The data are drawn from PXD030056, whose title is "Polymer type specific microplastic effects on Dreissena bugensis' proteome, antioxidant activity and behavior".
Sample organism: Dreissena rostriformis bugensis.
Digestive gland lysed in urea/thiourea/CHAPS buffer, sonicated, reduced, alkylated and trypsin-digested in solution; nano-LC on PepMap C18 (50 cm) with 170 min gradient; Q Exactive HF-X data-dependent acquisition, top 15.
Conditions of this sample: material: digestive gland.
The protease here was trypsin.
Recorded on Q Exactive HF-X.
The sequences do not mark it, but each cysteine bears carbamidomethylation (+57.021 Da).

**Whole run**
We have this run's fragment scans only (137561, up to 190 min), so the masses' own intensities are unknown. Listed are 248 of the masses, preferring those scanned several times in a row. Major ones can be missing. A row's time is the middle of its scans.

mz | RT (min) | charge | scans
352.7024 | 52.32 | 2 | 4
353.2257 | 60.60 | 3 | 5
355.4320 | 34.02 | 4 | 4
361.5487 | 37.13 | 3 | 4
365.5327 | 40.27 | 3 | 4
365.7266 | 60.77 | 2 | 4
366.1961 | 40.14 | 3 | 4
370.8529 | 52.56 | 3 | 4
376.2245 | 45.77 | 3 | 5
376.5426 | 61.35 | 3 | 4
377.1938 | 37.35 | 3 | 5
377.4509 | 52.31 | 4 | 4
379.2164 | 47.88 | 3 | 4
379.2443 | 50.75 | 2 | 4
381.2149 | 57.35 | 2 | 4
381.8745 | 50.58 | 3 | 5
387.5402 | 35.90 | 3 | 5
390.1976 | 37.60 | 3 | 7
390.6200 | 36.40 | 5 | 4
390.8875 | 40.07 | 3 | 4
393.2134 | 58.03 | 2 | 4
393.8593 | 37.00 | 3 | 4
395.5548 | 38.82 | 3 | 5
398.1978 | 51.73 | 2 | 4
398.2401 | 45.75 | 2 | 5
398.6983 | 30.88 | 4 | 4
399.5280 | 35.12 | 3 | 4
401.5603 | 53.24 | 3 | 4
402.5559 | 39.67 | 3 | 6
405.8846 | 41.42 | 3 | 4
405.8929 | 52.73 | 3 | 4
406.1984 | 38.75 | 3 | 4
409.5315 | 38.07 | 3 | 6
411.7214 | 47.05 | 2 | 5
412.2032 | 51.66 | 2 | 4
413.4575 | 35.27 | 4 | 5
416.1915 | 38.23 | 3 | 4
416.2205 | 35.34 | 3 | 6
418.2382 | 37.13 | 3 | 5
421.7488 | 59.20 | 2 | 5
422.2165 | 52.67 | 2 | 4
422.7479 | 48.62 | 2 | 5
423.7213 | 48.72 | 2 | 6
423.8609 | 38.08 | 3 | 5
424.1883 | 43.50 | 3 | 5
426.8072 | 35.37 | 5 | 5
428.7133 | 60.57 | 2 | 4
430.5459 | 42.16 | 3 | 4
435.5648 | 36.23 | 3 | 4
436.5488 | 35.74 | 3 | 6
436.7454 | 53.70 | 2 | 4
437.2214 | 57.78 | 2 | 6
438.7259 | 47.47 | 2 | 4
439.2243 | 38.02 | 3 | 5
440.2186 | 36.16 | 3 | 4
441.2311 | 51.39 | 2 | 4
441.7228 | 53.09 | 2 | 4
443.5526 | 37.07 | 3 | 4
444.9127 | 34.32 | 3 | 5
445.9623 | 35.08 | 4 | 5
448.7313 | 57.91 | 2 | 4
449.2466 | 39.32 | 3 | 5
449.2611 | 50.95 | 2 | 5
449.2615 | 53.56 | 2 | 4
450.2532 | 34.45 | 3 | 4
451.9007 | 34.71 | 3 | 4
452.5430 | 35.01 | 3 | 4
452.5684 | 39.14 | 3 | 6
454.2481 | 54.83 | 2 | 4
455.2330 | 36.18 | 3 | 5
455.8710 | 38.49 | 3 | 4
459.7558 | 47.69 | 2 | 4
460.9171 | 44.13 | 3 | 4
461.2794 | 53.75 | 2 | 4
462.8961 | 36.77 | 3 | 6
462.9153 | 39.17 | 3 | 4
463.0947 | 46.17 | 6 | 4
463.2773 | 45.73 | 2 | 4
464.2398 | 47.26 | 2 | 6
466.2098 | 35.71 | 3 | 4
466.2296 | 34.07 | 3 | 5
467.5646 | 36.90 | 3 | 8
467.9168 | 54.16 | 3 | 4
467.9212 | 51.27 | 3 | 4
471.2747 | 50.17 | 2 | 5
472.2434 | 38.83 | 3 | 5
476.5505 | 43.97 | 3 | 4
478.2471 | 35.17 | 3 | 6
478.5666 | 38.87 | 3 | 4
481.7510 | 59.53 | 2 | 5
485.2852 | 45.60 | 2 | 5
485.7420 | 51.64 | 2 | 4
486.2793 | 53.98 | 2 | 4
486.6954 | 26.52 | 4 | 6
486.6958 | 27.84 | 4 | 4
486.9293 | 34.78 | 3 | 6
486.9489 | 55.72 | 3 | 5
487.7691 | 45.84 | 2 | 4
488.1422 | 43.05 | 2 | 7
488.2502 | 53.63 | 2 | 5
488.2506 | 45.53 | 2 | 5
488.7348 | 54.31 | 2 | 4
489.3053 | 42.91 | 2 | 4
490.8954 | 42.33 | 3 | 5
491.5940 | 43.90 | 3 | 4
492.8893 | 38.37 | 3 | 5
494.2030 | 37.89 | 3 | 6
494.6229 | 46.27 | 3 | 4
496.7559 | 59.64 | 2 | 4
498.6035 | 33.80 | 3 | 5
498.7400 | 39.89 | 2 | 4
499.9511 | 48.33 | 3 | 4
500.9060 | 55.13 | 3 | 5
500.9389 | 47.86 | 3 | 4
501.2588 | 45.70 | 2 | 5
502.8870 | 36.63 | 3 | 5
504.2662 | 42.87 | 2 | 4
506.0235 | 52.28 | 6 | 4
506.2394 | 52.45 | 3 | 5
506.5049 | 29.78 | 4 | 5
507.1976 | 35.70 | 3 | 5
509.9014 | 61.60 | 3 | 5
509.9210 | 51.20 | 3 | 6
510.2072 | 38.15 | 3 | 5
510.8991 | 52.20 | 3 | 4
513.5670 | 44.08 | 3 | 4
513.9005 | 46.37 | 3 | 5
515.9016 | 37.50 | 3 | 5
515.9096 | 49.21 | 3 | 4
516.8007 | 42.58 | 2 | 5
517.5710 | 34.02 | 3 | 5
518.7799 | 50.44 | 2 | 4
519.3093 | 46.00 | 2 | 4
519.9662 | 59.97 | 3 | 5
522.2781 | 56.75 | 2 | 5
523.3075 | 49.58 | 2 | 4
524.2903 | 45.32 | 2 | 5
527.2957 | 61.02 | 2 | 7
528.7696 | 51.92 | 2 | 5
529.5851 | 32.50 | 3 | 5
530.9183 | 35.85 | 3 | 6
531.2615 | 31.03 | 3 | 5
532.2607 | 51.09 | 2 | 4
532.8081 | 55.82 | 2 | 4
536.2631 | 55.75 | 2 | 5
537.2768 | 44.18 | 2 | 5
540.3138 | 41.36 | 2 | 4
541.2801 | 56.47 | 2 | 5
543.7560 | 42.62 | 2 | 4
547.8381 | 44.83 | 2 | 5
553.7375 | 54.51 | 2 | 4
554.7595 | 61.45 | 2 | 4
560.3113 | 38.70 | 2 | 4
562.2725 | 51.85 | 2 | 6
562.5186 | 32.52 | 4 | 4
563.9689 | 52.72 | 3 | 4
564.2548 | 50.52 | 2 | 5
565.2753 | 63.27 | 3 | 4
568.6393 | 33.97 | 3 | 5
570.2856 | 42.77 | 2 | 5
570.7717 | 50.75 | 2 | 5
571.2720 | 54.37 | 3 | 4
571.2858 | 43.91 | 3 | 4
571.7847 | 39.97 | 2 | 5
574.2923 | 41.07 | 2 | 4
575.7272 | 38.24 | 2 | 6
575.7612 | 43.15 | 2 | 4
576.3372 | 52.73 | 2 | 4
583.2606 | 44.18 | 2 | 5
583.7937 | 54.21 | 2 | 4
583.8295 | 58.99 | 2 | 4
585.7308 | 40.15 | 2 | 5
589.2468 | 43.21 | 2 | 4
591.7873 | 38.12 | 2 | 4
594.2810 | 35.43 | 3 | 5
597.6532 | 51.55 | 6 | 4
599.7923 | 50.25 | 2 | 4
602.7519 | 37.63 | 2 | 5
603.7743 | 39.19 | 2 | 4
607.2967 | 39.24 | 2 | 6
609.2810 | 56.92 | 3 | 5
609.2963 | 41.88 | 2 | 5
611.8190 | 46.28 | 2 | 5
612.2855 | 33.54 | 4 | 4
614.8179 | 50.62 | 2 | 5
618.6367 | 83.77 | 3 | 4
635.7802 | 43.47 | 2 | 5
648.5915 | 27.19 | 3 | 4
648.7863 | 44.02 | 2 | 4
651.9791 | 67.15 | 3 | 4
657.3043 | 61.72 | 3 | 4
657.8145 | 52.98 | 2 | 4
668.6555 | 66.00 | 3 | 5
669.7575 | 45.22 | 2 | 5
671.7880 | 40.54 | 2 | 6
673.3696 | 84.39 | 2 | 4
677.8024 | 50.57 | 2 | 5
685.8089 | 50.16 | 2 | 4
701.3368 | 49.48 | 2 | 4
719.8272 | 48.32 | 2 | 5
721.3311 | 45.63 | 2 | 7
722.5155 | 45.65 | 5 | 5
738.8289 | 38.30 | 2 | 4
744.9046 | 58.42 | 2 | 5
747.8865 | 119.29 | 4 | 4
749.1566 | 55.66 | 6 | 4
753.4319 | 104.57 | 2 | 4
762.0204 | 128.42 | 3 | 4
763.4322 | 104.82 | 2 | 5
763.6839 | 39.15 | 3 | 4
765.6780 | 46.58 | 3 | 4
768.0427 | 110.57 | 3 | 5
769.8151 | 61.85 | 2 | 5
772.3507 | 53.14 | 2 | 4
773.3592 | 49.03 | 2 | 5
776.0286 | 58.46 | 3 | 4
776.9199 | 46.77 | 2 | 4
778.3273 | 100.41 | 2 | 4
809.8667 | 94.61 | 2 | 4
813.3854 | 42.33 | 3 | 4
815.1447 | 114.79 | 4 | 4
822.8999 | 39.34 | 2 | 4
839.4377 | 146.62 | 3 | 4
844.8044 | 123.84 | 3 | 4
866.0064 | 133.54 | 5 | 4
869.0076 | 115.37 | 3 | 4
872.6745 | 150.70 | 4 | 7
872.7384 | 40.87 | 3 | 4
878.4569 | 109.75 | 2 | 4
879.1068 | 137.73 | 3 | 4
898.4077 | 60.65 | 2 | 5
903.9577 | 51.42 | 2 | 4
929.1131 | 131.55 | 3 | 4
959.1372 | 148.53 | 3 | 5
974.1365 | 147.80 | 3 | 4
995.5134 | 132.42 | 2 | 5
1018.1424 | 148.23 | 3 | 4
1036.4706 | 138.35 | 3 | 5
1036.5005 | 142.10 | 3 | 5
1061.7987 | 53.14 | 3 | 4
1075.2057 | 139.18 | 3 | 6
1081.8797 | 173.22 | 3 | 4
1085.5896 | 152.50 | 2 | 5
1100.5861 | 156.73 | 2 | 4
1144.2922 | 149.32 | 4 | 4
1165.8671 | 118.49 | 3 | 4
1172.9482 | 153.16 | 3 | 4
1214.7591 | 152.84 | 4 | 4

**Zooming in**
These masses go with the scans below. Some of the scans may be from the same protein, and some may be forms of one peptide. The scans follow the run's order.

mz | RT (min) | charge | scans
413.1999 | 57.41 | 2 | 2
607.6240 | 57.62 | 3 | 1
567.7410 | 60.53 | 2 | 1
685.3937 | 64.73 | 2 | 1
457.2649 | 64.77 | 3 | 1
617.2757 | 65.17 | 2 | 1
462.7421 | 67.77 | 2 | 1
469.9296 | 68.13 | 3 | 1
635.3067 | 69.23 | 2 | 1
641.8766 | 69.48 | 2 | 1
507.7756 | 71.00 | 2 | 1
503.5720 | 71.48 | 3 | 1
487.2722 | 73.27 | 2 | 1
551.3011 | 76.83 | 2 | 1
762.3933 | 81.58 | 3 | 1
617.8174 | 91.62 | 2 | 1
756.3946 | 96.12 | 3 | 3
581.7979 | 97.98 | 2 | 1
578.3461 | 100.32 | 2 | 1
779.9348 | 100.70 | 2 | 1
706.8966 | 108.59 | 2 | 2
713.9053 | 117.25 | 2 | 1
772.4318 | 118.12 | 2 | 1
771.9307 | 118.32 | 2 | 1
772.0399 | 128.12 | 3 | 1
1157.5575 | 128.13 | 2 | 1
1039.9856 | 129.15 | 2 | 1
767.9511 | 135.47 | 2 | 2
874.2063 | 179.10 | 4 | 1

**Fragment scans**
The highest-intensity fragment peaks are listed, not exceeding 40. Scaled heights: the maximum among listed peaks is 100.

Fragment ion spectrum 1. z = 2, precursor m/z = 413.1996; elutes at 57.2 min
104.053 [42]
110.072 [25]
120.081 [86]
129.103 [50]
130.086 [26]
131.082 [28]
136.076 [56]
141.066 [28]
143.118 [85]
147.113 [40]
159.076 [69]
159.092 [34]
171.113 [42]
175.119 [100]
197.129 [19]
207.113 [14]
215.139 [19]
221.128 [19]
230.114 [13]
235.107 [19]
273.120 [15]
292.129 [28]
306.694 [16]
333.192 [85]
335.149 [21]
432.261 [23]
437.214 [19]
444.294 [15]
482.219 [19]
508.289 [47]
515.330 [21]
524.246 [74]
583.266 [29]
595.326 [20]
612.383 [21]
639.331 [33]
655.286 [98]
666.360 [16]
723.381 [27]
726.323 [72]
Matched peaks: y1 +R at 175.119, y3 +FD at 437.214, y4 +S at 524.246, y5 +M at 655.286, y6 +A at 726.323, b2 +VA at 171.113, y2-NH3 at 273.120, a2 at 143.118, int(SF-CO) at 207.113, int(SF) at 235.107, imm. M at 104.053, imm. F at 120.081
Suggested sequence: VAMSFDR (prob. 90%)

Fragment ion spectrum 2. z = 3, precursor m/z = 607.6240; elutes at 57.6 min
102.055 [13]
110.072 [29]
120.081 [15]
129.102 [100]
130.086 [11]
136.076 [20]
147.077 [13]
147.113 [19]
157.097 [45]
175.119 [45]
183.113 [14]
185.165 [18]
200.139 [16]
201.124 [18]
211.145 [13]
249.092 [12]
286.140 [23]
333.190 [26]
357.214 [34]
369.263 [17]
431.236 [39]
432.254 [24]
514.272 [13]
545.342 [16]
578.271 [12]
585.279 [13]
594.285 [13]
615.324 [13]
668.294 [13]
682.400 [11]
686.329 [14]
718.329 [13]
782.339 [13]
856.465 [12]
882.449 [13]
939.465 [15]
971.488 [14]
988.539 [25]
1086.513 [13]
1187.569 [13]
Matched peaks: y1 +R at 175.119, y3 +GT at 333.190, y5 +HD at 585.279, y10 at 1187.569, y10 2+ at 594.285, y12 2+ +TF at 718.329, imm. H at 110.072, imm. F at 120.081
Suggested sequence: ATNVTFWTSDLHDGTR (prob. 90%)

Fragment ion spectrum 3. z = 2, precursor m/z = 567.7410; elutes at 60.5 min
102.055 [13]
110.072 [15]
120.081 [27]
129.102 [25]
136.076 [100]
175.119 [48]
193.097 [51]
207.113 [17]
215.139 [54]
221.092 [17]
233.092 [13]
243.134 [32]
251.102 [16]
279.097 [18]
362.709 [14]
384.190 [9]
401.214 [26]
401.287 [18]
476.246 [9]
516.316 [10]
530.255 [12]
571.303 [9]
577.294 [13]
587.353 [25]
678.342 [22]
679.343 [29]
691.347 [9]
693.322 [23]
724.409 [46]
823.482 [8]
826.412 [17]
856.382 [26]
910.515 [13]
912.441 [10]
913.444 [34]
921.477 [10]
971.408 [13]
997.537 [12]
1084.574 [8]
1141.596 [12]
Matched peaks: y1 +R at 175.119, y3 +PE at 401.214, y4 +E at 530.255, y5 +Y at 693.322, y6 +Y at 856.382, y7 +D at 971.408, b2 +YD at 279.097, y3-NH3 at 384.190, a2 at 251.102, imm. E at 102.055, imm. Y at 136.076
Suggested sequence: YDYYEPER (prob. 99%)

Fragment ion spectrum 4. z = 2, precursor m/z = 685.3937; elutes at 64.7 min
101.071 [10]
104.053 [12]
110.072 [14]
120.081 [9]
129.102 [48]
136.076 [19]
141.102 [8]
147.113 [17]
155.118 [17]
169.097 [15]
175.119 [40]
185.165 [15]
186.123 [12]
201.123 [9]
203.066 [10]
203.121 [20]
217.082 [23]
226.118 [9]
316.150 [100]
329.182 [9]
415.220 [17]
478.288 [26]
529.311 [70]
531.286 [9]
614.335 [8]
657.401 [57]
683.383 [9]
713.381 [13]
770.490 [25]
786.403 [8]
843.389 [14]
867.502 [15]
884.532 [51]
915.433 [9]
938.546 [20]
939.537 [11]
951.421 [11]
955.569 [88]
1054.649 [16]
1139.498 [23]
Matched peaks: y1 +R at 175.119, y5 at 529.311, y6 +K at 657.401, y7 +I at 770.490, y8 +N at 884.532, y9 +A at 955.569, y9 2+ at 478.288, y10 +V at 1054.649, b2 +SD at 203.066, b3 +L at 316.150, b4 +V at 415.220, b7 +ANI at 713.381, y8-NH3 at 867.502
Suggested sequence: SDLVANIKPSAVR (prob. 99%)

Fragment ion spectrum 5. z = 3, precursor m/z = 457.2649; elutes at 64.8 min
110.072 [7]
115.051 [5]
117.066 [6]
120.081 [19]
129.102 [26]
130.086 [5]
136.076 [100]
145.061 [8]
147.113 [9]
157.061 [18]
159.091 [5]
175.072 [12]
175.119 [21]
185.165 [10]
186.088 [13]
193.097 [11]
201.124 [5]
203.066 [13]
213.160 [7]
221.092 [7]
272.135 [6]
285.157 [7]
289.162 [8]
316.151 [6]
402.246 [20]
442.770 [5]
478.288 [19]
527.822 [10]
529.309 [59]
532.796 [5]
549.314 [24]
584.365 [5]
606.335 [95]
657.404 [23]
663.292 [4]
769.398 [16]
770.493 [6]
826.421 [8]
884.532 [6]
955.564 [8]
The same neutral mass as scan 4, in a different charge state and at about the same time. Recurring here: that scan's b3, y1, y5, y6, y7, y8, y9 and y9 2+.
Matched peaks: y1 +R at 175.119, y5 at 529.309, y6 +K at 657.404, y7 +I at 770.493, y8 +N at 884.532, y8 2+ at 442.770, y9 +A at 955.564, y9 2+ at 478.288, y10 2+ +V at 527.822, y11 2+ +L at 584.365, b2 +SD at 203.066, b3 +L at 316.151, a2 at 175.072, int(VAN) at 285.157
Suggested sequence: SDLVANIKPSAVR (prob. 99%)
Probable co-eluting peptide: SGYGFINR [z=2] - b2 at 145.061, y2 at 289.162, y3 at 402.246, y4 at 549.314, y5 at 606.335, y6 at 769.398, y7 at 826.421

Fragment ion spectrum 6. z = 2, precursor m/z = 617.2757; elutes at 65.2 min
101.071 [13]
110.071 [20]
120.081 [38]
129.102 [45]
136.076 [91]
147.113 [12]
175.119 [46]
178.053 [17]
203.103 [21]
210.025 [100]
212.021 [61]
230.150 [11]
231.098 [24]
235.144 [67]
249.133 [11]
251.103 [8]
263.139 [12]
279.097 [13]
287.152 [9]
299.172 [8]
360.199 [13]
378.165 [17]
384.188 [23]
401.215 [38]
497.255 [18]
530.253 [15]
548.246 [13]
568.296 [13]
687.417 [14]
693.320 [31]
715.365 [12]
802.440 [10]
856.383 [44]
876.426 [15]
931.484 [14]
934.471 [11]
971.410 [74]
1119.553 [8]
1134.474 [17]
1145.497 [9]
Relative to scan 3, this peptide measures about 99.07 Da heavier. Shared peaks include that scan's y1, y3, y4, y5, y6 and y7. Moved by the same mass: that scan's b2 to 378.165 (b3 here).
Matched peaks: y1 +R at 175.119, y3 +PE at 401.215, y4 +E at 530.253, y5 +Y at 693.320, y6 +Y at 856.383, y7 +D at 971.410, y8 +Y at 1134.474, b2 +VY at 263.139, b3 +D at 378.165, y3-NH3 at 384.188, a2 at 235.144, int(YD-CO) at 251.103, int(YD) at 279.097, imm. Y at 136.076
Suggested sequence: VYDYYEPER (prob. 99%)

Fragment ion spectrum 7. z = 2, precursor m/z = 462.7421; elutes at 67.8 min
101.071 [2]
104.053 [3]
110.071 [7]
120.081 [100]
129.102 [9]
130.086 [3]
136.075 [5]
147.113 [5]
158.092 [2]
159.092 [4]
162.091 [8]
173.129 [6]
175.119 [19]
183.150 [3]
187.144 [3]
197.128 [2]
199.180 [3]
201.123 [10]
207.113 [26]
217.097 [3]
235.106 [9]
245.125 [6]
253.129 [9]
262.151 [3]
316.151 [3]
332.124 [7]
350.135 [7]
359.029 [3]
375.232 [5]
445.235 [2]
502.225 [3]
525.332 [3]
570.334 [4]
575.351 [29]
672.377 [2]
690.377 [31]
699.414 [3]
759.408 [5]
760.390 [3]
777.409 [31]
Matched peaks: y1 +R at 175.119, y2 +S at 262.151, y3 +L at 375.232, y5 +IS at 575.351, y6 +D at 690.377, y7 +S at 777.409, b2 +FS at 235.106, b3 +D at 350.135, y1-NH3 at 158.092, y2-NH3 at 245.125, y4-NH3 at 445.235, y6-H2O at 672.377, y7-H2O at 759.408, y7-NH3 at 760.390, b2-H2O at 217.097, b3-H2O at 332.124, a2 at 207.113, int(IS-CO) at 173.129, int(IS) at 201.123, int(SDI) at 316.151, imm. F at 120.081
Suggested sequence: FSDISLSR (prob. 99%)

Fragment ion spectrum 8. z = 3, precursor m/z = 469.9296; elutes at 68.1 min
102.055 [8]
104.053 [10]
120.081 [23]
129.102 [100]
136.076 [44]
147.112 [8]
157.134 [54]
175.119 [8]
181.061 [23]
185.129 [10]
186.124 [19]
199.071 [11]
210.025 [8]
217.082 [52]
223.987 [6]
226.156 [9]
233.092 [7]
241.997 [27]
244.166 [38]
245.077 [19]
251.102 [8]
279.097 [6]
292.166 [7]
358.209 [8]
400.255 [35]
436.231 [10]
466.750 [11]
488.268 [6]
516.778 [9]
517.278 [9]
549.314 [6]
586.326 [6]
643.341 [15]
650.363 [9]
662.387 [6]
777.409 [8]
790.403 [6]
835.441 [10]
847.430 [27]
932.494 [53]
Matched peaks: y1 +R at 175.119, y3 +NF at 436.231, y4 +I at 549.314, y5 +T at 650.363, y7 +GQ at 835.441, y8 +P at 932.494, y8 2+ at 466.750, b2 +AI at 185.129, a2 at 157.134, imm. F at 120.081, imm. Y at 136.076
Suggested sequence: AIYKPGQTINFR (prob. 99%)

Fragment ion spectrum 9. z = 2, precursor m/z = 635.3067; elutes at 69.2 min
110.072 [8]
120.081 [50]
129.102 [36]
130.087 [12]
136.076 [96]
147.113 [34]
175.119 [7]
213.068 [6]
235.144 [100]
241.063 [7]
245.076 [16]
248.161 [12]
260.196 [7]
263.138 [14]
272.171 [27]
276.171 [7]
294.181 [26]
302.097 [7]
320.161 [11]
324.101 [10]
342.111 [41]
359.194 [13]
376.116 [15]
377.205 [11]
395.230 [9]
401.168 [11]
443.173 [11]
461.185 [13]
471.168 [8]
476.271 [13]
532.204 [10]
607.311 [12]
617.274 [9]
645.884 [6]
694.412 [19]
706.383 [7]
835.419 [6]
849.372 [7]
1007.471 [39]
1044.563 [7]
Matched peaks: y1 +K at 147.113, y2 +T at 248.161, y3 +E at 377.205, y4 +V at 476.271, y5 +M at 607.311, y6 +V at 706.383, y7 +E at 835.419, y9 +GD at 1007.471, b2 +YV at 263.138, b3 +G at 320.161, y1-H2O at 129.102, y1-NH3 at 130.087, y3-H2O at 359.194, a2 at 235.144, int(DE) at 245.076, int(GDE) at 302.097, int(VGDE) at 401.168, imm. Y at 136.076
Suggested sequence: YVGDEVMVETK (prob. 99%)

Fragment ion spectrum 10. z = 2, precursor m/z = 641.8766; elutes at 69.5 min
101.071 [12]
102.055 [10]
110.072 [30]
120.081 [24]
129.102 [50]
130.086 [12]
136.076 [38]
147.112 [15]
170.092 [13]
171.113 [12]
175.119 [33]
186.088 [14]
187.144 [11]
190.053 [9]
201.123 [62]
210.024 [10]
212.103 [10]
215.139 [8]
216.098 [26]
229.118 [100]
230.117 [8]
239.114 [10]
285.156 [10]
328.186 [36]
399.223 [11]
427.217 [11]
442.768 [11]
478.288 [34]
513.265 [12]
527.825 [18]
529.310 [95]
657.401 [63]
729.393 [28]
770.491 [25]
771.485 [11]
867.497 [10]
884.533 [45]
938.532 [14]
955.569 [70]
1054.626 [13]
Against scan 4, this peptide measures about 87.03 Da lighter. Shared peaks include scan 4's y1, y5, y6, y7, y8, y9, y9 2+ and y10. Moved by the same mass: scan 4's b3 to 229.118 (b2 here), b4 to 328.186 (b3 here).
Matched peaks: y1 +R at 175.119, y5 at 529.310, y6 +K at 657.401, y7 +I at 770.491, y8 +N at 884.533, y8 2+ at 442.768, y9 +A at 955.569, y9 2+ at 478.288, y10 +V at 1054.626, y10 2+ at 527.825, b2 +DL at 229.118, b3 +V at 328.186, b4 +A at 399.223, b5 +N at 513.265, b9 at 938.532, y8-NH3 at 867.497, a2 at 201.123, int(VA) at 171.113, int(AN) at 186.088, int(VAN) at 285.156
Suggested sequence: DLVANIKPSAVR (prob. 99%)

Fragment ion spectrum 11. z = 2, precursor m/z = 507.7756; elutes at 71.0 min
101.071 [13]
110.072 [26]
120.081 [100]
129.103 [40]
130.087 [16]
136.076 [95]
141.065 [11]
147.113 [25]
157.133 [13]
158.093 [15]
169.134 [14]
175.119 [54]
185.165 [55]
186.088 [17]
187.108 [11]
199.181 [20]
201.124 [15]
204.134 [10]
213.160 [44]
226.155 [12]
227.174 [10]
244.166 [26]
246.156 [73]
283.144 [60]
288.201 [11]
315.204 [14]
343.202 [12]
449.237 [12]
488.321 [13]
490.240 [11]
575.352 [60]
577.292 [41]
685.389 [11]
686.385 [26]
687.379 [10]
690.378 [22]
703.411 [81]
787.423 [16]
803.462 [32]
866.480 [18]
Matched peaks: y1 +R at 175.119, y2 +L at 288.201, y4 +SI at 488.321, y5 +S at 575.352, y6 +Q at 703.411, y7 +Y at 866.480, y1-NH3 at 158.093, y6-NH3 at 686.385, y6-H2O 2+ at 343.202, a2 at 283.144, int(IL-CO) at 199.181, int(SI) at 201.124, int(IL) at 227.174, imm. Q at 101.071, imm. F at 120.081, imm. Y at 136.076
Suggested sequence: FYQSSILR with an M+1 precursor (prob. 99%)

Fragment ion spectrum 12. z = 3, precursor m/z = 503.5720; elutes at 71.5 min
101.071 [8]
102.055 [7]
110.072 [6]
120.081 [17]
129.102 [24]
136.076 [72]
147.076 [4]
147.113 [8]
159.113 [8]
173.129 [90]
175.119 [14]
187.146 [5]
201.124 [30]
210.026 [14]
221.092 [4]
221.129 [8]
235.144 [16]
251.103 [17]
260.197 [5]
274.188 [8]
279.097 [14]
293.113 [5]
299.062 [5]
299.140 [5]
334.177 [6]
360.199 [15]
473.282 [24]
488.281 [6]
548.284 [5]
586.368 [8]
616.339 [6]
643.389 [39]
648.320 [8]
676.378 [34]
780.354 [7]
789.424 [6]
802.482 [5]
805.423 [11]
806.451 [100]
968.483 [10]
Against scan 6, this peptide measures about 275.16 Da heavier. Shifted by that mass: scan 6's y3 to 676.378 (y5 here), y4 to 805.423 (y6 here), y5 to 968.483 (y7 here).
Matched peaks: y1 +K at 147.113, y5 at 676.378, y6 +E at 805.423, y7 +Y at 968.483, y1-H2O at 129.102, a2 at 235.144, imm. E at 102.055, imm. F at 120.081, imm. Y at 136.076
Suggested sequence: VYDYYEPERFK (prob. 90%)
Probable co-eluting peptide: TVYGIIGQR [z=2] - y1 at 175.119, b2 at 201.124, y3 at 360.199, y4 at 473.282, y5 at 586.368, y6 at 643.389, y7 at 806.451

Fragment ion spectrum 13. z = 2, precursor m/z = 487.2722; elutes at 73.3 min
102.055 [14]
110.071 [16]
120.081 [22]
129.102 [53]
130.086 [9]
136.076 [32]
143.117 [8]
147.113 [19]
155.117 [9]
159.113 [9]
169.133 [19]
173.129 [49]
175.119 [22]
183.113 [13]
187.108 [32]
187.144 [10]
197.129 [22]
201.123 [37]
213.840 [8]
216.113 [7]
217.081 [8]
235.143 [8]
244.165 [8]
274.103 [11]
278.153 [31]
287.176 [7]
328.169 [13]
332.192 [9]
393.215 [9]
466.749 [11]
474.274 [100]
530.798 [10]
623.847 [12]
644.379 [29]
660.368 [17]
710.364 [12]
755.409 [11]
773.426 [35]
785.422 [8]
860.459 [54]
Matched peaks: y1 +K at 147.113, y2 +M at 278.153, y4 +PV at 474.274, y6 +GL at 644.379, y7 +E at 773.426, y8 +S at 860.459, b2 +LS at 201.123, y1-H2O at 129.102, y1-NH3 at 130.086, y7-H2O at 755.409, b2-H2O at 183.113, a2 at 173.129, int(PV-CO) at 169.133, int(PV) at 197.129, int(SE) at 217.081, int(SEG) at 274.103, int(PVM) at 328.169, imm. E at 102.055
Suggested sequence: LSEGLPVMK (prob. 99%)

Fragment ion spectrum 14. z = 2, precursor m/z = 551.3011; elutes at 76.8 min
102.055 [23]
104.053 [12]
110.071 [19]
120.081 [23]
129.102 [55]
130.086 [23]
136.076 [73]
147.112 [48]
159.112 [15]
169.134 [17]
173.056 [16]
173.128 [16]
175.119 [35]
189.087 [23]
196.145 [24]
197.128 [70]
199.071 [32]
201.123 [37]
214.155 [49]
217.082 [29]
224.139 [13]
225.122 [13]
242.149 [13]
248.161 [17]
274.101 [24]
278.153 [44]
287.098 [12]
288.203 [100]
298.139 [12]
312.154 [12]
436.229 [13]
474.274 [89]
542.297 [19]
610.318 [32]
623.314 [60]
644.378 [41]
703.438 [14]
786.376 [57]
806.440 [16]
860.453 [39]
Compared with scan 13, this peptide measures about 128.06 Da heavier. Recurring here: that scan's y1, y2, y4, y6 and y8.
Matched peaks: y1 +K at 147.112, y2 +M at 278.153, y4 +PV at 474.274, y6 +GL at 644.378, y8 +SE at 860.453, b2 +QL at 242.149, y1-H2O at 129.102, y1-NH3 at 130.086, b2-H2O at 224.139, b2-NH3 at 225.122, b3-NH3 at 312.154, b6-H2O at 610.318, b8-H2O at 806.440, a2 at 214.155, precursor-H2O 2+ at 542.297, int(SEG) at 274.101, imm. E at 102.055, imm. M at 104.053
Suggested sequence: QLSEGLPVMK (prob. 99%)

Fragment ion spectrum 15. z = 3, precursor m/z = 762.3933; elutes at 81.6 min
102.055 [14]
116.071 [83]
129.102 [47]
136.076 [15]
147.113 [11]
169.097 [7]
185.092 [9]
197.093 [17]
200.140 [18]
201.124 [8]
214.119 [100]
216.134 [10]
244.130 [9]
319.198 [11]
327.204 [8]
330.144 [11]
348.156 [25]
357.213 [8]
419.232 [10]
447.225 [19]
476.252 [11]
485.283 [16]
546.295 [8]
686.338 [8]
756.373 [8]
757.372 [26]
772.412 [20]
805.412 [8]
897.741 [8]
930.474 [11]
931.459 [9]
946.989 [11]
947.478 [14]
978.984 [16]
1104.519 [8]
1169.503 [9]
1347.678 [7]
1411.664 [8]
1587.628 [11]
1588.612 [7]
Matched peaks: y1 +K at 147.113, y3 +TA at 319.198, y13 at 1411.664, y15 2+ +VV at 805.412, y18 2+ +PSY at 978.984, b2 +VN at 214.119, b3 +L at 327.204, y1-H2O at 129.102, y2-H2O at 200.140, y2-NH3 at 201.124, y13-CH4SO at 1347.678, y18-CH4SO 2+ at 946.989, b2-NH3 at 197.093, int(PSY-H2O) at 330.144, int(PSY) at 348.156, int(PSYV) at 447.225, int(PSYVV) at 546.295, imm. Y at 136.076
Suggested sequence: VNLPSYVVTTDKDM(ox)QGSITAK with an M+2 precursor (prob. 90%)

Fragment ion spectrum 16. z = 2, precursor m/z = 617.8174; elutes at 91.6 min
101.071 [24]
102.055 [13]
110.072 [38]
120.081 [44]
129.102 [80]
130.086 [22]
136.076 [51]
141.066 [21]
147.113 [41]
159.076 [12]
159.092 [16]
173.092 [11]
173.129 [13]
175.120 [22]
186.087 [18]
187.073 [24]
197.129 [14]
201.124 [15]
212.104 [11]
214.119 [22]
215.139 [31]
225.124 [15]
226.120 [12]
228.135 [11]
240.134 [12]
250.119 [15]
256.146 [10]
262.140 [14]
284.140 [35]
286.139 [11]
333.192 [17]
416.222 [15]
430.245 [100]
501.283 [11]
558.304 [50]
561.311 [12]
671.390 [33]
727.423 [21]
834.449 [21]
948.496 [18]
Matched peaks: y1 +K at 147.113, y2 +W at 333.192, y3 +P at 430.245, y4 +A at 501.283, y5 +G at 558.304, y6 +I at 671.390, y7 +Y at 834.449, y8 +N at 948.496, b2 +AD at 187.073, b3 +V at 286.139, y1-H2O at 129.102, y1-NH3 at 130.086, a2 at 159.076, int(VN) at 214.119, int(GAP) at 226.120, int(PW-CO) at 256.146, int(PW) at 284.140, imm. Y at 136.076, imm. W at 159.092
Suggested sequence: ADVNYIGAPWK with an M+1 precursor (prob. 99%)

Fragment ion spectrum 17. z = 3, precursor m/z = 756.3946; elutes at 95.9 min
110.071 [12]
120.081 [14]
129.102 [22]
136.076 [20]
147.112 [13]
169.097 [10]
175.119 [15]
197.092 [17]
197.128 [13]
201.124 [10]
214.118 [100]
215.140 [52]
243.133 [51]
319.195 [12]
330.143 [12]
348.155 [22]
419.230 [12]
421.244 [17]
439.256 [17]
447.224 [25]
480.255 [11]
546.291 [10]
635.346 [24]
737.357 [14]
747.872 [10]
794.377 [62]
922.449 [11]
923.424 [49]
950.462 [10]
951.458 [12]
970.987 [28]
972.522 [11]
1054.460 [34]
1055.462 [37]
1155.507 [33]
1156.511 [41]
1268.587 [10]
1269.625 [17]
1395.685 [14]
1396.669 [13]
Matched peaks: y1 +K at 147.112, y3 +TA at 319.195, y9 at 950.462, y13 at 1395.685, y14 2+ +V at 747.872, y17 2+ +SYV at 922.449, y18 2+ +P at 970.987, b2 +VN at 214.118, y1-H2O at 129.102, y2-NH3 at 201.124, b2-NH3 at 197.092, int(PSY-H2O) at 330.143, int(PSY) at 348.155, int(PSYV) at 447.224, int(PSYVV) at 546.291, imm. Y at 136.076
Suggested sequence: VNLPSYVVTTDKDMQGSITAK (prob. 90%)

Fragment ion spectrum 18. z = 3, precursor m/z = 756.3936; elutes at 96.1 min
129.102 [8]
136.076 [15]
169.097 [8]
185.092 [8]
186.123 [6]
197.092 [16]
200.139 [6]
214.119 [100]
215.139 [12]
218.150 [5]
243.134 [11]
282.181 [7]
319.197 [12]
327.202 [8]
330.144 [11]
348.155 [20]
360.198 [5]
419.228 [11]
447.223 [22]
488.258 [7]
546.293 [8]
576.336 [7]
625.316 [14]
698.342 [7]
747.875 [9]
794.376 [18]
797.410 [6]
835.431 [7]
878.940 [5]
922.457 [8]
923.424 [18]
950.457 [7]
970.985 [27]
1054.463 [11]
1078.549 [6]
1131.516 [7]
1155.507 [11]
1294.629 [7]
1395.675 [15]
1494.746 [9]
The same precursor as scan 17 and at about the same time. Recurring here: scan 17's b2, y3, y9, y13, y14 2+, y17 2+ and y18 2+.
Matched peaks: y2 +AK at 218.150, y3 +T at 319.197, y6 +GSI at 576.336, y8 +MQ at 835.431, y9 +D at 950.457, y10 +K at 1078.549, y12 +TD at 1294.629, y13 +T at 1395.675, y13 2+ at 698.342, y14 +V at 1494.746, y14 2+ at 747.875, y15 2+ +V at 797.410, y16 2+ +Y at 878.940, y17 2+ +S at 922.457, y18 2+ +P at 970.985, b2 +VN at 214.119, b3 +L at 327.202, y1-H2O at 129.102, y2-H2O at 200.139, b2-NH3 at 197.092, a2 at 186.123, int(PS) at 185.092, int(IT) at 215.139, int(PSY-H2O) at 330.144, int(PSY) at 348.155, int(PSYV) at 447.223, int(PSYVV) at 546.293, imm. Y at 136.076
Suggested sequence: VNLPSYVVTTDKDMQGSITAK (prob. 99%)

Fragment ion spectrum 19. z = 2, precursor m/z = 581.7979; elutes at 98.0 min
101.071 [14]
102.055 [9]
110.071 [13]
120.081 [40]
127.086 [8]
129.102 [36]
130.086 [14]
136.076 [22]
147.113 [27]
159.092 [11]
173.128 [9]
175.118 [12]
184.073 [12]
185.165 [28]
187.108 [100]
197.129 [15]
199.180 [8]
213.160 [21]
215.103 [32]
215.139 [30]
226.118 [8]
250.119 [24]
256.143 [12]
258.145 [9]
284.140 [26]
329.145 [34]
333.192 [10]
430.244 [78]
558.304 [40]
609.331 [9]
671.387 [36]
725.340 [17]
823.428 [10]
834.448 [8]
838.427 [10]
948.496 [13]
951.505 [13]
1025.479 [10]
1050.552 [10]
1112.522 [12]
Matched peaks: y1 +K at 147.113, y2 +W at 333.192, y3 +P at 430.244, y5 +GA at 558.304, y6 +I at 671.387, y7 +Y at 834.448, y8 +N at 948.496, b2 +DV at 215.103, b3 +N at 329.145, y1-H2O at 129.102, y1-NH3 at 130.086, a2 at 187.108, int(GAP) at 226.118, int(PW-CO) at 256.143, int(PW) at 284.140, imm. Y at 136.076, imm. W at 159.092
Suggested sequence: DVNYIGAPWK (prob. 99%)

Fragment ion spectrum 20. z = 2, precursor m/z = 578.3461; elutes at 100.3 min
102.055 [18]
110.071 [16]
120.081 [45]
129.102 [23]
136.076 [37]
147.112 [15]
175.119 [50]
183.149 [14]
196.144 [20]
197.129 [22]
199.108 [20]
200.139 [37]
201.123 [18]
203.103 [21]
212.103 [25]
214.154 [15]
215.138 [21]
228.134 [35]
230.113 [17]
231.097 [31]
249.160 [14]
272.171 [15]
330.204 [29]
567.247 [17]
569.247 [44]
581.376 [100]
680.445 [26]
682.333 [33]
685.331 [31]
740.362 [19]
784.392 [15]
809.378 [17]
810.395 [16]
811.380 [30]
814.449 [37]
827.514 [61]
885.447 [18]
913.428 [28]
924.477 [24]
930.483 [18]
Matched peaks: y1 +R at 175.119, y2 +P at 272.171, y5 +PIV at 581.376, y6 +V at 680.445, y7 +F at 827.514, b3 +AAS at 230.113, b3-H2O at 212.103, imm. F at 120.081
Suggested sequence: AASVFVPIVPR (prob. 99%)

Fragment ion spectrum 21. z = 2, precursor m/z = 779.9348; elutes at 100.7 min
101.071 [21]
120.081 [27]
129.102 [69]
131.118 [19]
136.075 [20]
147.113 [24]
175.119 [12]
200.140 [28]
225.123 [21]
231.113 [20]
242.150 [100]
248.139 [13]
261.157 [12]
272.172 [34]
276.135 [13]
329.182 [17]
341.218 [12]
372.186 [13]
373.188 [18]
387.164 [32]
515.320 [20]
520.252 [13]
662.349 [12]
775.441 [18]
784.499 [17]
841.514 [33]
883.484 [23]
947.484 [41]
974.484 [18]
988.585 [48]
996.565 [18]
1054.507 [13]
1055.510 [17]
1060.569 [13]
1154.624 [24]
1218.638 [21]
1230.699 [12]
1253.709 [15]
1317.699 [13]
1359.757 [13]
Matched peaks: y1 +K at 147.113, y5 at 515.320, y6 +M(ox) at 662.349, y7 +I at 775.441, y9 +GD at 947.484, y10 +I at 1060.569, y12 +SA at 1218.638, y13 +V at 1317.699, b2 +IQ at 242.150, b3 +V at 341.218, y1-H2O at 129.102, y9-CH4SO at 883.484, y10-CH4SO at 996.565, y13-CH4SO at 1253.709, b2-NH3 at 225.123, int(SAIG) at 329.182, imm. Q at 101.071
Suggested sequence: IQVSAIGDIM(ox)GPTLK (prob. 90%)

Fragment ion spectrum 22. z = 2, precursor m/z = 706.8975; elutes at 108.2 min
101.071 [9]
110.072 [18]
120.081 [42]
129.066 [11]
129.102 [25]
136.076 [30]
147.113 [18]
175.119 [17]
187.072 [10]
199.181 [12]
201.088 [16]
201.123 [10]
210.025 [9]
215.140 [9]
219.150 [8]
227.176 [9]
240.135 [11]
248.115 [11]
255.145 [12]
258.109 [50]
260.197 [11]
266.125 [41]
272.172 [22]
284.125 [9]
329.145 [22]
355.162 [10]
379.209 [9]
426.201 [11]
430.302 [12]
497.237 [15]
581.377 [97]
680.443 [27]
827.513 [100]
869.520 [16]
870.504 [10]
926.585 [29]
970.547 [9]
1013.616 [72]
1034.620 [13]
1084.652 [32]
Compared with scan 20, the neutral mass is about 257.10 Da heavier. Shared peaks include scan 20's y1, y2, y5, y6 and y7.
Matched peaks: y1 +R at 175.119, y2 +P at 272.172, y5 +PIV at 581.377, y6 +V at 680.443, y7 +F at 827.513, y8 +V at 926.585, y9 +S at 1013.616, y10 +A at 1084.652, b2 +AG at 129.066, b3 +E at 258.109, b4 +A at 329.145, y2-NH3 at 255.145, a2 at 101.071, int(GE) at 187.072, int(EA) at 201.088, imm. F at 120.081
Suggested sequence: AGEAASVFVPIVPR (prob. 99%)

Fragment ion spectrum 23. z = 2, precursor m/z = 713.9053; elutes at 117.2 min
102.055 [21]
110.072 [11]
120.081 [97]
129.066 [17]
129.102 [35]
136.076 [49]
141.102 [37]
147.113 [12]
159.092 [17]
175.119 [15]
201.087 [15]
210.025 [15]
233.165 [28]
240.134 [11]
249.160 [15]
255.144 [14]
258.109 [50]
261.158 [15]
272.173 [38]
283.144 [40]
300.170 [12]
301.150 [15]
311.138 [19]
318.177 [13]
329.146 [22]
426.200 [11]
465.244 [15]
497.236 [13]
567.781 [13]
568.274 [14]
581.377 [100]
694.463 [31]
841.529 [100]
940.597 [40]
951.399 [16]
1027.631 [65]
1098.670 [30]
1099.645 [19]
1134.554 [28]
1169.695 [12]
Matched peaks: none made
Suggested sequence: no reliable match

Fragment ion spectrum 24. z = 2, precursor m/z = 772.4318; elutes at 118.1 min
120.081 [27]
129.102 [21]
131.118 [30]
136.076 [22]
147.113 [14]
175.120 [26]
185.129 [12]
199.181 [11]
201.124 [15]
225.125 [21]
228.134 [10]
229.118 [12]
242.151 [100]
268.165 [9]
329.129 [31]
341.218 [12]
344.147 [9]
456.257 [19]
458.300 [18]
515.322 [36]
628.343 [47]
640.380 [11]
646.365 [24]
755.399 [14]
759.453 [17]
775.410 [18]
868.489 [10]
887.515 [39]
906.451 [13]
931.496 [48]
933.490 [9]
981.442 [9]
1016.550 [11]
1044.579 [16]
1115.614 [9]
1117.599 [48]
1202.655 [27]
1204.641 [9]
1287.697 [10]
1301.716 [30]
Matched peaks: y1 +K at 147.113, y4 +PTL at 458.300, y5 +G at 515.322, y6 +M at 646.365, y7 +I at 759.453, y9 +GD at 931.496, y10 +I at 1044.579, y11 +A at 1115.614, y12 +S at 1202.655, y13 +V at 1301.716, b2 +IQ at 242.151, b3 +V at 341.218, y1-H2O at 129.102, y6-H2O at 628.343, b2-NH3 at 225.125, int(AI) at 185.129, int(DI-CO) at 201.124, int(QV) at 228.134, int(DI) at 229.118
Suggested sequence: IQVSAIGDIMGPTLK with an M+1 precursor (prob. 99%)

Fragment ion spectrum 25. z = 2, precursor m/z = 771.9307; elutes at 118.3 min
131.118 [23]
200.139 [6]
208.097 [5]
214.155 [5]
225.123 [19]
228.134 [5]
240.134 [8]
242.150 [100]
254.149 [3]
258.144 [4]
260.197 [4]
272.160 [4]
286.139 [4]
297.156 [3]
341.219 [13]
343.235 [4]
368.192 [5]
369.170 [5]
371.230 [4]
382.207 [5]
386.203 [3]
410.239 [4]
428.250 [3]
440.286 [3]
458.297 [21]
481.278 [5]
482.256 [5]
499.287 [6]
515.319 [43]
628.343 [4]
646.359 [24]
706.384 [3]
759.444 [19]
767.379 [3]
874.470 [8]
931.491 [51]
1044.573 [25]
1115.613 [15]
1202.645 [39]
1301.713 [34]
Compared with scan 21, the neutral mass is about 16.01 Da lighter. Shared peaks include that scan's b2, b3 and y5. Shifted by that mass: scan 21's y7 to 759.444, y9 to 931.491, y10 to 1044.573, y12 to 1202.645, y13 to 1301.713.
Matched peaks: y2 +LK at 260.197, y4 +PT at 458.297, y5 +G at 515.319, y6 +M at 646.359, y7 +I at 759.444, y8 +D at 874.470, y9 +G at 931.491, y10 +I at 1044.573, y11 +A at 1115.613, y12 +S at 1202.645, y13 +V at 1301.713, b2 +IQ at 242.150, b3 +V at 341.219, b4 +S at 428.250, b5 +A at 499.287, y3-H2O at 343.235, y4-H2O at 440.286, y6-H2O at 628.343, y14-H2O 2+ at 706.384, b2-NH3 at 225.123, b4-H2O at 410.239, b5-H2O at 481.278, b5-NH3 at 482.256, a2 at 214.155, int(QV-CO) at 200.139, int(QV) at 228.134, int(VSA-H2O) at 240.134, int(SAI-H2O) at 254.149, int(VSA) at 258.144, int(SAI) at 272.160, int(IGD) at 286.139, int(VSAI) at 371.230, int(QVSA) at 386.203
Suggested sequence: IQVSAIGDIMGPTLK (prob. 99%)

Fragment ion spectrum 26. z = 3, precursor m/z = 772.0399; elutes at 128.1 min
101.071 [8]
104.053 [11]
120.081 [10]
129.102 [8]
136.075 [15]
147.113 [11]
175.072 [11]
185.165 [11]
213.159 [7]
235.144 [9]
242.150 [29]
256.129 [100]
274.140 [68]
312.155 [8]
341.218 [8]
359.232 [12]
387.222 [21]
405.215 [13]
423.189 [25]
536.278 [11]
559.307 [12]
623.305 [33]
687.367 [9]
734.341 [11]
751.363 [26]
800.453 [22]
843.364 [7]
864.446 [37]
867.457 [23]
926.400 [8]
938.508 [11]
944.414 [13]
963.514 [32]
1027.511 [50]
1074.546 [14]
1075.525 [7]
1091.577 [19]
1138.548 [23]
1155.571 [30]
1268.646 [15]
Matched peaks: y1 +K at 147.113, y7 at 867.457, y8 +A at 938.508, y20 3+ at 734.341, b8 at 843.364, b9 +T at 944.414, y1-H2O at 129.102, b9-H2O at 926.400, imm. Q at 101.071, imm. M at 104.053, imm. F at 120.081, imm. Y at 136.075
Suggested sequence: LPTGCGEQTMTSLAPDVFVYK (prob. 90%)

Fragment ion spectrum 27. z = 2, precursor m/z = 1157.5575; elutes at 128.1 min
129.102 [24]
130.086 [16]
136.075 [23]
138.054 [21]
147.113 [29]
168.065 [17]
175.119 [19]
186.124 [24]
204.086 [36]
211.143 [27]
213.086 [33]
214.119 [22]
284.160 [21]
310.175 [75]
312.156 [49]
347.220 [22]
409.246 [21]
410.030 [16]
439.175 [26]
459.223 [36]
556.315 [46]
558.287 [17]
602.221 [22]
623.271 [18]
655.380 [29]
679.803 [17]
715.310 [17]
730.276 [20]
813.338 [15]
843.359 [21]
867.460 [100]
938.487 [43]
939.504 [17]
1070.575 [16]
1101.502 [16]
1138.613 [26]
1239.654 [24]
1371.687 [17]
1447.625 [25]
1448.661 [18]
Same neutral mass as scan 26, at another charge and at about the same time. Shared peaks include that scan's b8, y1, y7 and y8.
Matched peaks: y1 +K at 147.113, y2 +Y at 310.175, y3 +V at 409.246, y4 +F at 556.315, y5 +V at 655.380, y7 +PD at 867.460, y8 +A at 938.487, y10 +SL at 1138.613, y11 +T at 1239.654, b2 +LP at 211.143, b7 at 715.310, b8 +Q at 843.359, y1-H2O at 129.102, y1-NH3 at 130.086, int(PD) at 213.086, int(PDV) at 312.156, int(PDVF) at 459.223, int(PDVFV) at 558.287, int(PTGCGE) at 602.221, imm. Y at 136.075
Suggested sequence: LPTGCGEQTMTSLAPDVFVYK (prob. 99%)

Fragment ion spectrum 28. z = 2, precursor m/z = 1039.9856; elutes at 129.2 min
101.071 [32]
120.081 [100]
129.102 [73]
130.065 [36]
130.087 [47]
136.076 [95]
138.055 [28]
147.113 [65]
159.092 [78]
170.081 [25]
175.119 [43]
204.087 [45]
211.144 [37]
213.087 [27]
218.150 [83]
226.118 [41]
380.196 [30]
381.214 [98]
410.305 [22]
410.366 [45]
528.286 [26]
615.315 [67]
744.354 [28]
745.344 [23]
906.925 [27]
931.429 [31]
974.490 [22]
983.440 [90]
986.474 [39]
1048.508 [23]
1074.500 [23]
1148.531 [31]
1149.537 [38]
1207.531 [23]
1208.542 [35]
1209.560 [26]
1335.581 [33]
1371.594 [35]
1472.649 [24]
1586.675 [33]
Matched peaks: y1 +K at 147.113, y2 +A at 218.150, y3 +Y at 381.214, y4 +F at 528.286, y11 at 1472.649, y12 +N at 1586.675, y16 2+ at 983.440, b2 +LP at 211.144, y1-H2O at 129.102, y1-NH3 at 130.087, int(PQ) at 226.118, int(PGPQ) at 380.196, imm. Q at 101.071, imm. F at 120.081, imm. Y at 136.076, imm. W at 159.092
Suggested sequence: LPGPQNSYN(deam)YWETFYAK (prob. 75%) / LPGPQN(deam)SYNYWETFYAK (prob. 10%)

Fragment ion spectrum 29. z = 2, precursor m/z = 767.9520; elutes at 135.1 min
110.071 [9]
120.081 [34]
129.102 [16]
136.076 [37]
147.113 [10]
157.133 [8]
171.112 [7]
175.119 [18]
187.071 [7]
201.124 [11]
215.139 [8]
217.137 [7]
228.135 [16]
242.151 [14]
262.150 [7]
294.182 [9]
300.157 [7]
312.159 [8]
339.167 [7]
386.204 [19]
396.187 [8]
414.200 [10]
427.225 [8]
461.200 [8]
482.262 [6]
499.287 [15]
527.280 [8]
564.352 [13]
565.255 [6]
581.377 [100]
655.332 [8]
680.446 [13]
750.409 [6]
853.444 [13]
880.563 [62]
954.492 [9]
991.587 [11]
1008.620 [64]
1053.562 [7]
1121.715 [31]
Matched peaks: y1 +R at 175.119, y5 at 581.377, y6 +V at 680.446, y8 +IS at 880.563, y9 +Q at 1008.620, y10 +L at 1121.715, b2 +GE at 187.071, b5 +GGL at 414.200, b6 +L at 527.280, b7 +Q at 655.332, y5-NH3 at 564.352, y9-NH3 at 991.587, b5-H2O at 396.187, b8-H2O at 750.409, a5 at 386.204, a6 at 499.287, int(GL) at 171.112, int(IS) at 201.124, int(GGL) at 228.135, int(LQ) at 242.151, int(VPP) at 294.182
Suggested sequence: GEGGLLQISVPPVLR (prob. 99%)

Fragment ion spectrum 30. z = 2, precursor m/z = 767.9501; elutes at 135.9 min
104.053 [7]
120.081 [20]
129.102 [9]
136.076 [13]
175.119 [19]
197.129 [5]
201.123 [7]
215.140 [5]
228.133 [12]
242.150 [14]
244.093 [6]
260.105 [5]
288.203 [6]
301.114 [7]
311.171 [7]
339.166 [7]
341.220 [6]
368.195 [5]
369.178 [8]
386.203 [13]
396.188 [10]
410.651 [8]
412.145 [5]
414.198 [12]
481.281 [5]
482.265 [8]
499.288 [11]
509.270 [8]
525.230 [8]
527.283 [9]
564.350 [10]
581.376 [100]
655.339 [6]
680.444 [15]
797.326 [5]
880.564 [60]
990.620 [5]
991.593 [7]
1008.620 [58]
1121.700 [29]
Same precursor as scan 29. Recurring here: that scan's b6, b7, y1, y5, y6, y8, y9 and y10.
Matched peaks: y1 +R at 175.119, y2 +L at 288.203, y5 +PPV at 581.376, y6 +V at 680.444, y8 +IS at 880.564, y9 +Q at 1008.620, y10 +L at 1121.700, b3 +GEG at 244.093, b4 +G at 301.114, b5 +L at 414.198, b6 +L at 527.283, b7 +Q at 655.339, y5-NH3 at 564.350, y9-H2O at 990.620, y9-NH3 at 991.593, b5-H2O at 396.188, b6-H2O at 509.270, a5 at 386.203, a6 at 499.288, int(VP) at 197.129, int(IS) at 201.123, int(GGL) at 228.133, int(LQ) at 242.150, int(GGLL) at 341.220
Suggested sequence: GEGGLLQISVPPVLR (prob. 99%)

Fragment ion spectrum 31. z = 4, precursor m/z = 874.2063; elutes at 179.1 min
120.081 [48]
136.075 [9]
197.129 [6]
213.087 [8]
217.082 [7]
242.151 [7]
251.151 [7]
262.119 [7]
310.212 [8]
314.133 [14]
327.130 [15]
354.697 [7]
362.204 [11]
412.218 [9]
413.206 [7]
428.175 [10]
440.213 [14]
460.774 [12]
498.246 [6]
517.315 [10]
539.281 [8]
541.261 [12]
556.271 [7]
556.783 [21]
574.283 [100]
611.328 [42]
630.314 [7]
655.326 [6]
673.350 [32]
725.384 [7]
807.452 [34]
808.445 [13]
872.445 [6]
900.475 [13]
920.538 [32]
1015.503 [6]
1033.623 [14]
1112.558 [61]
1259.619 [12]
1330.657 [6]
Matched peaks: y3 +SQK at 362.204, y5 +PD at 574.283, y6 +V at 673.350, y8 +NI at 900.475, y9 +D at 1015.503, y10 +P at 1112.558, y10 2+ at 556.783, y11 +F at 1259.619, y11 2+ at 630.314, y12 +A at 1330.657, y5-H2O at 556.271, b5-H2O 2+ at 314.133, int(VP) at 197.129, int(PD) at 213.087, int(SE) at 217.082, int(QL) at 242.151, int(FN) at 262.119, int(PVL) at 310.212, int(PDN) at 327.130, int(NPTD) at 428.175, int(PDNI) at 440.213, int(HFNV) at 498.246, int(PDNIV) at 539.281, int(PTDVQ) at 541.261, imm. F at 120.081
Suggested sequence: M(ox)HFNVPVLLSELNPTDVQLAFPDNIVPDSQK (prob. 90%)

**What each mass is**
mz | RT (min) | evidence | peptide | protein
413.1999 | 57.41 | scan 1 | VAMSFDR | Uncharacterized protein (A0A9D4C424)
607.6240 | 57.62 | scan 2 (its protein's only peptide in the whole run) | ATNVTFWTSDLHDGTR | Uncharacterized protein (A0A9D4J2X6) (rests on one peptide)
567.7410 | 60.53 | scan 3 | YDYYEPER | Uncharacterized protein (A0A9D4C424)
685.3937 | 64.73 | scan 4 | SDLVANIKPSAVR | Uncharacterized protein (A0A9D4C424)
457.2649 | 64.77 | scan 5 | SDLVANIKPSAVR | Uncharacterized protein (A0A9D4C424)
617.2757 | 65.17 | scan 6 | VYDYYEPER | Uncharacterized protein (A0A9D4C424)
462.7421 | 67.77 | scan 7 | FSDISLSR | Uncharacterized protein (A0A9D4C424)
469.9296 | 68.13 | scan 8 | AIYKPGQTINFR | Uncharacterized protein (A0A9D4C424)
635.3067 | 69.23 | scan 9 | YVGDEVMVETK | Uncharacterized protein (A0A9D4C424)
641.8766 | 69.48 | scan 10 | DLVANIKPSAVR | Uncharacterized protein (A0A9D4C424)
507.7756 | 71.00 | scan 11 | FYQSSILR with an M+1 precursor | Uncharacterized protein (A0A9D4C424)
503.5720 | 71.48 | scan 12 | VYDYYEPERFK | Uncharacterized protein (A0A9D4C424)
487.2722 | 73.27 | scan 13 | LSEGLPVMK | Uncharacterized protein (A0A9D4C424)
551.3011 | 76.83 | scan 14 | QLSEGLPVMK | Uncharacterized protein (A0A9D4C424)
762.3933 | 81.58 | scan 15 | VNLPSYVVTTDKDM(ox)QGSITAK with an M+2 precursor | Uncharacterized protein (A0A9D4C424)
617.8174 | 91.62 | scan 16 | ADVNYIGAPWK with an M+1 precursor | Uncharacterized protein (A0A9D4C424)
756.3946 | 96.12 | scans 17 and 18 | VNLPSYVVTTDKDMQGSITAK | Uncharacterized protein (A0A9D4C424)
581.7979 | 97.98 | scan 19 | DVNYIGAPWK | Uncharacterized protein (A0A9D4C424)
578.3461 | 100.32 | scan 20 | AASVFVPIVPR | Uncharacterized protein (A0A9D4C424)
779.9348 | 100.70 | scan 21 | IQVSAIGDIM(ox)GPTLK | Uncharacterized protein (A0A9D4C424)
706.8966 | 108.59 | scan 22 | AGEAASVFVPIVPR | Uncharacterized protein (A0A9D4C424)
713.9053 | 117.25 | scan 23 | unlabelled | -
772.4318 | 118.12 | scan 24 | IQVSAIGDIMGPTLK with an M+1 precursor | Uncharacterized protein (A0A9D4C424)
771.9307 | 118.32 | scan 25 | IQVSAIGDIMGPTLK | Uncharacterized protein (A0A9D4C424)
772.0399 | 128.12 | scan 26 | LPTGCGEQTMTSLAPDVFVYK | Uncharacterized protein (A0A9D4C424)
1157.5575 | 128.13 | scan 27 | LPTGCGEQTMTSLAPDVFVYK | Uncharacterized protein (A0A9D4C424)
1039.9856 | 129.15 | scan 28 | LPGPQNSYN(deam)YWETFYAK (uncertain) | Uncharacterized protein (A0A9D4C424), if the peptide is right
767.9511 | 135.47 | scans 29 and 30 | GEGGLLQISVPPVLR | Uncharacterized protein (A0A9D4C424)
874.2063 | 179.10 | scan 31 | M(ox)HFNVPVLLSELNPTDVQLAFPDNIVPDSQK | Uncharacterized protein (A0A9D4C424)

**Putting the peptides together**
- Scans 1, 3, 4, 5, 6, 7, 8, 9, 10, 11, 12, 13, 14, 15, 16, 17, 18, 19, 20, 21, 22, 24, 25, 26, 27, 29, 30 and 31: 21 peptides of Uncharacterized protein (DPMN_059409, A0A9D4C424, Dreissena polymorpha). These scans cover residues 846-891, 899-919, 1159-1168, 1339-1346, 1378-1401, 1405-1412, 1490-1504, 1547-1558, 1655-1675, 1690-1711, 1987-1993 and 2225-2238 of its 2813 residues. Scan 28 may belong here too.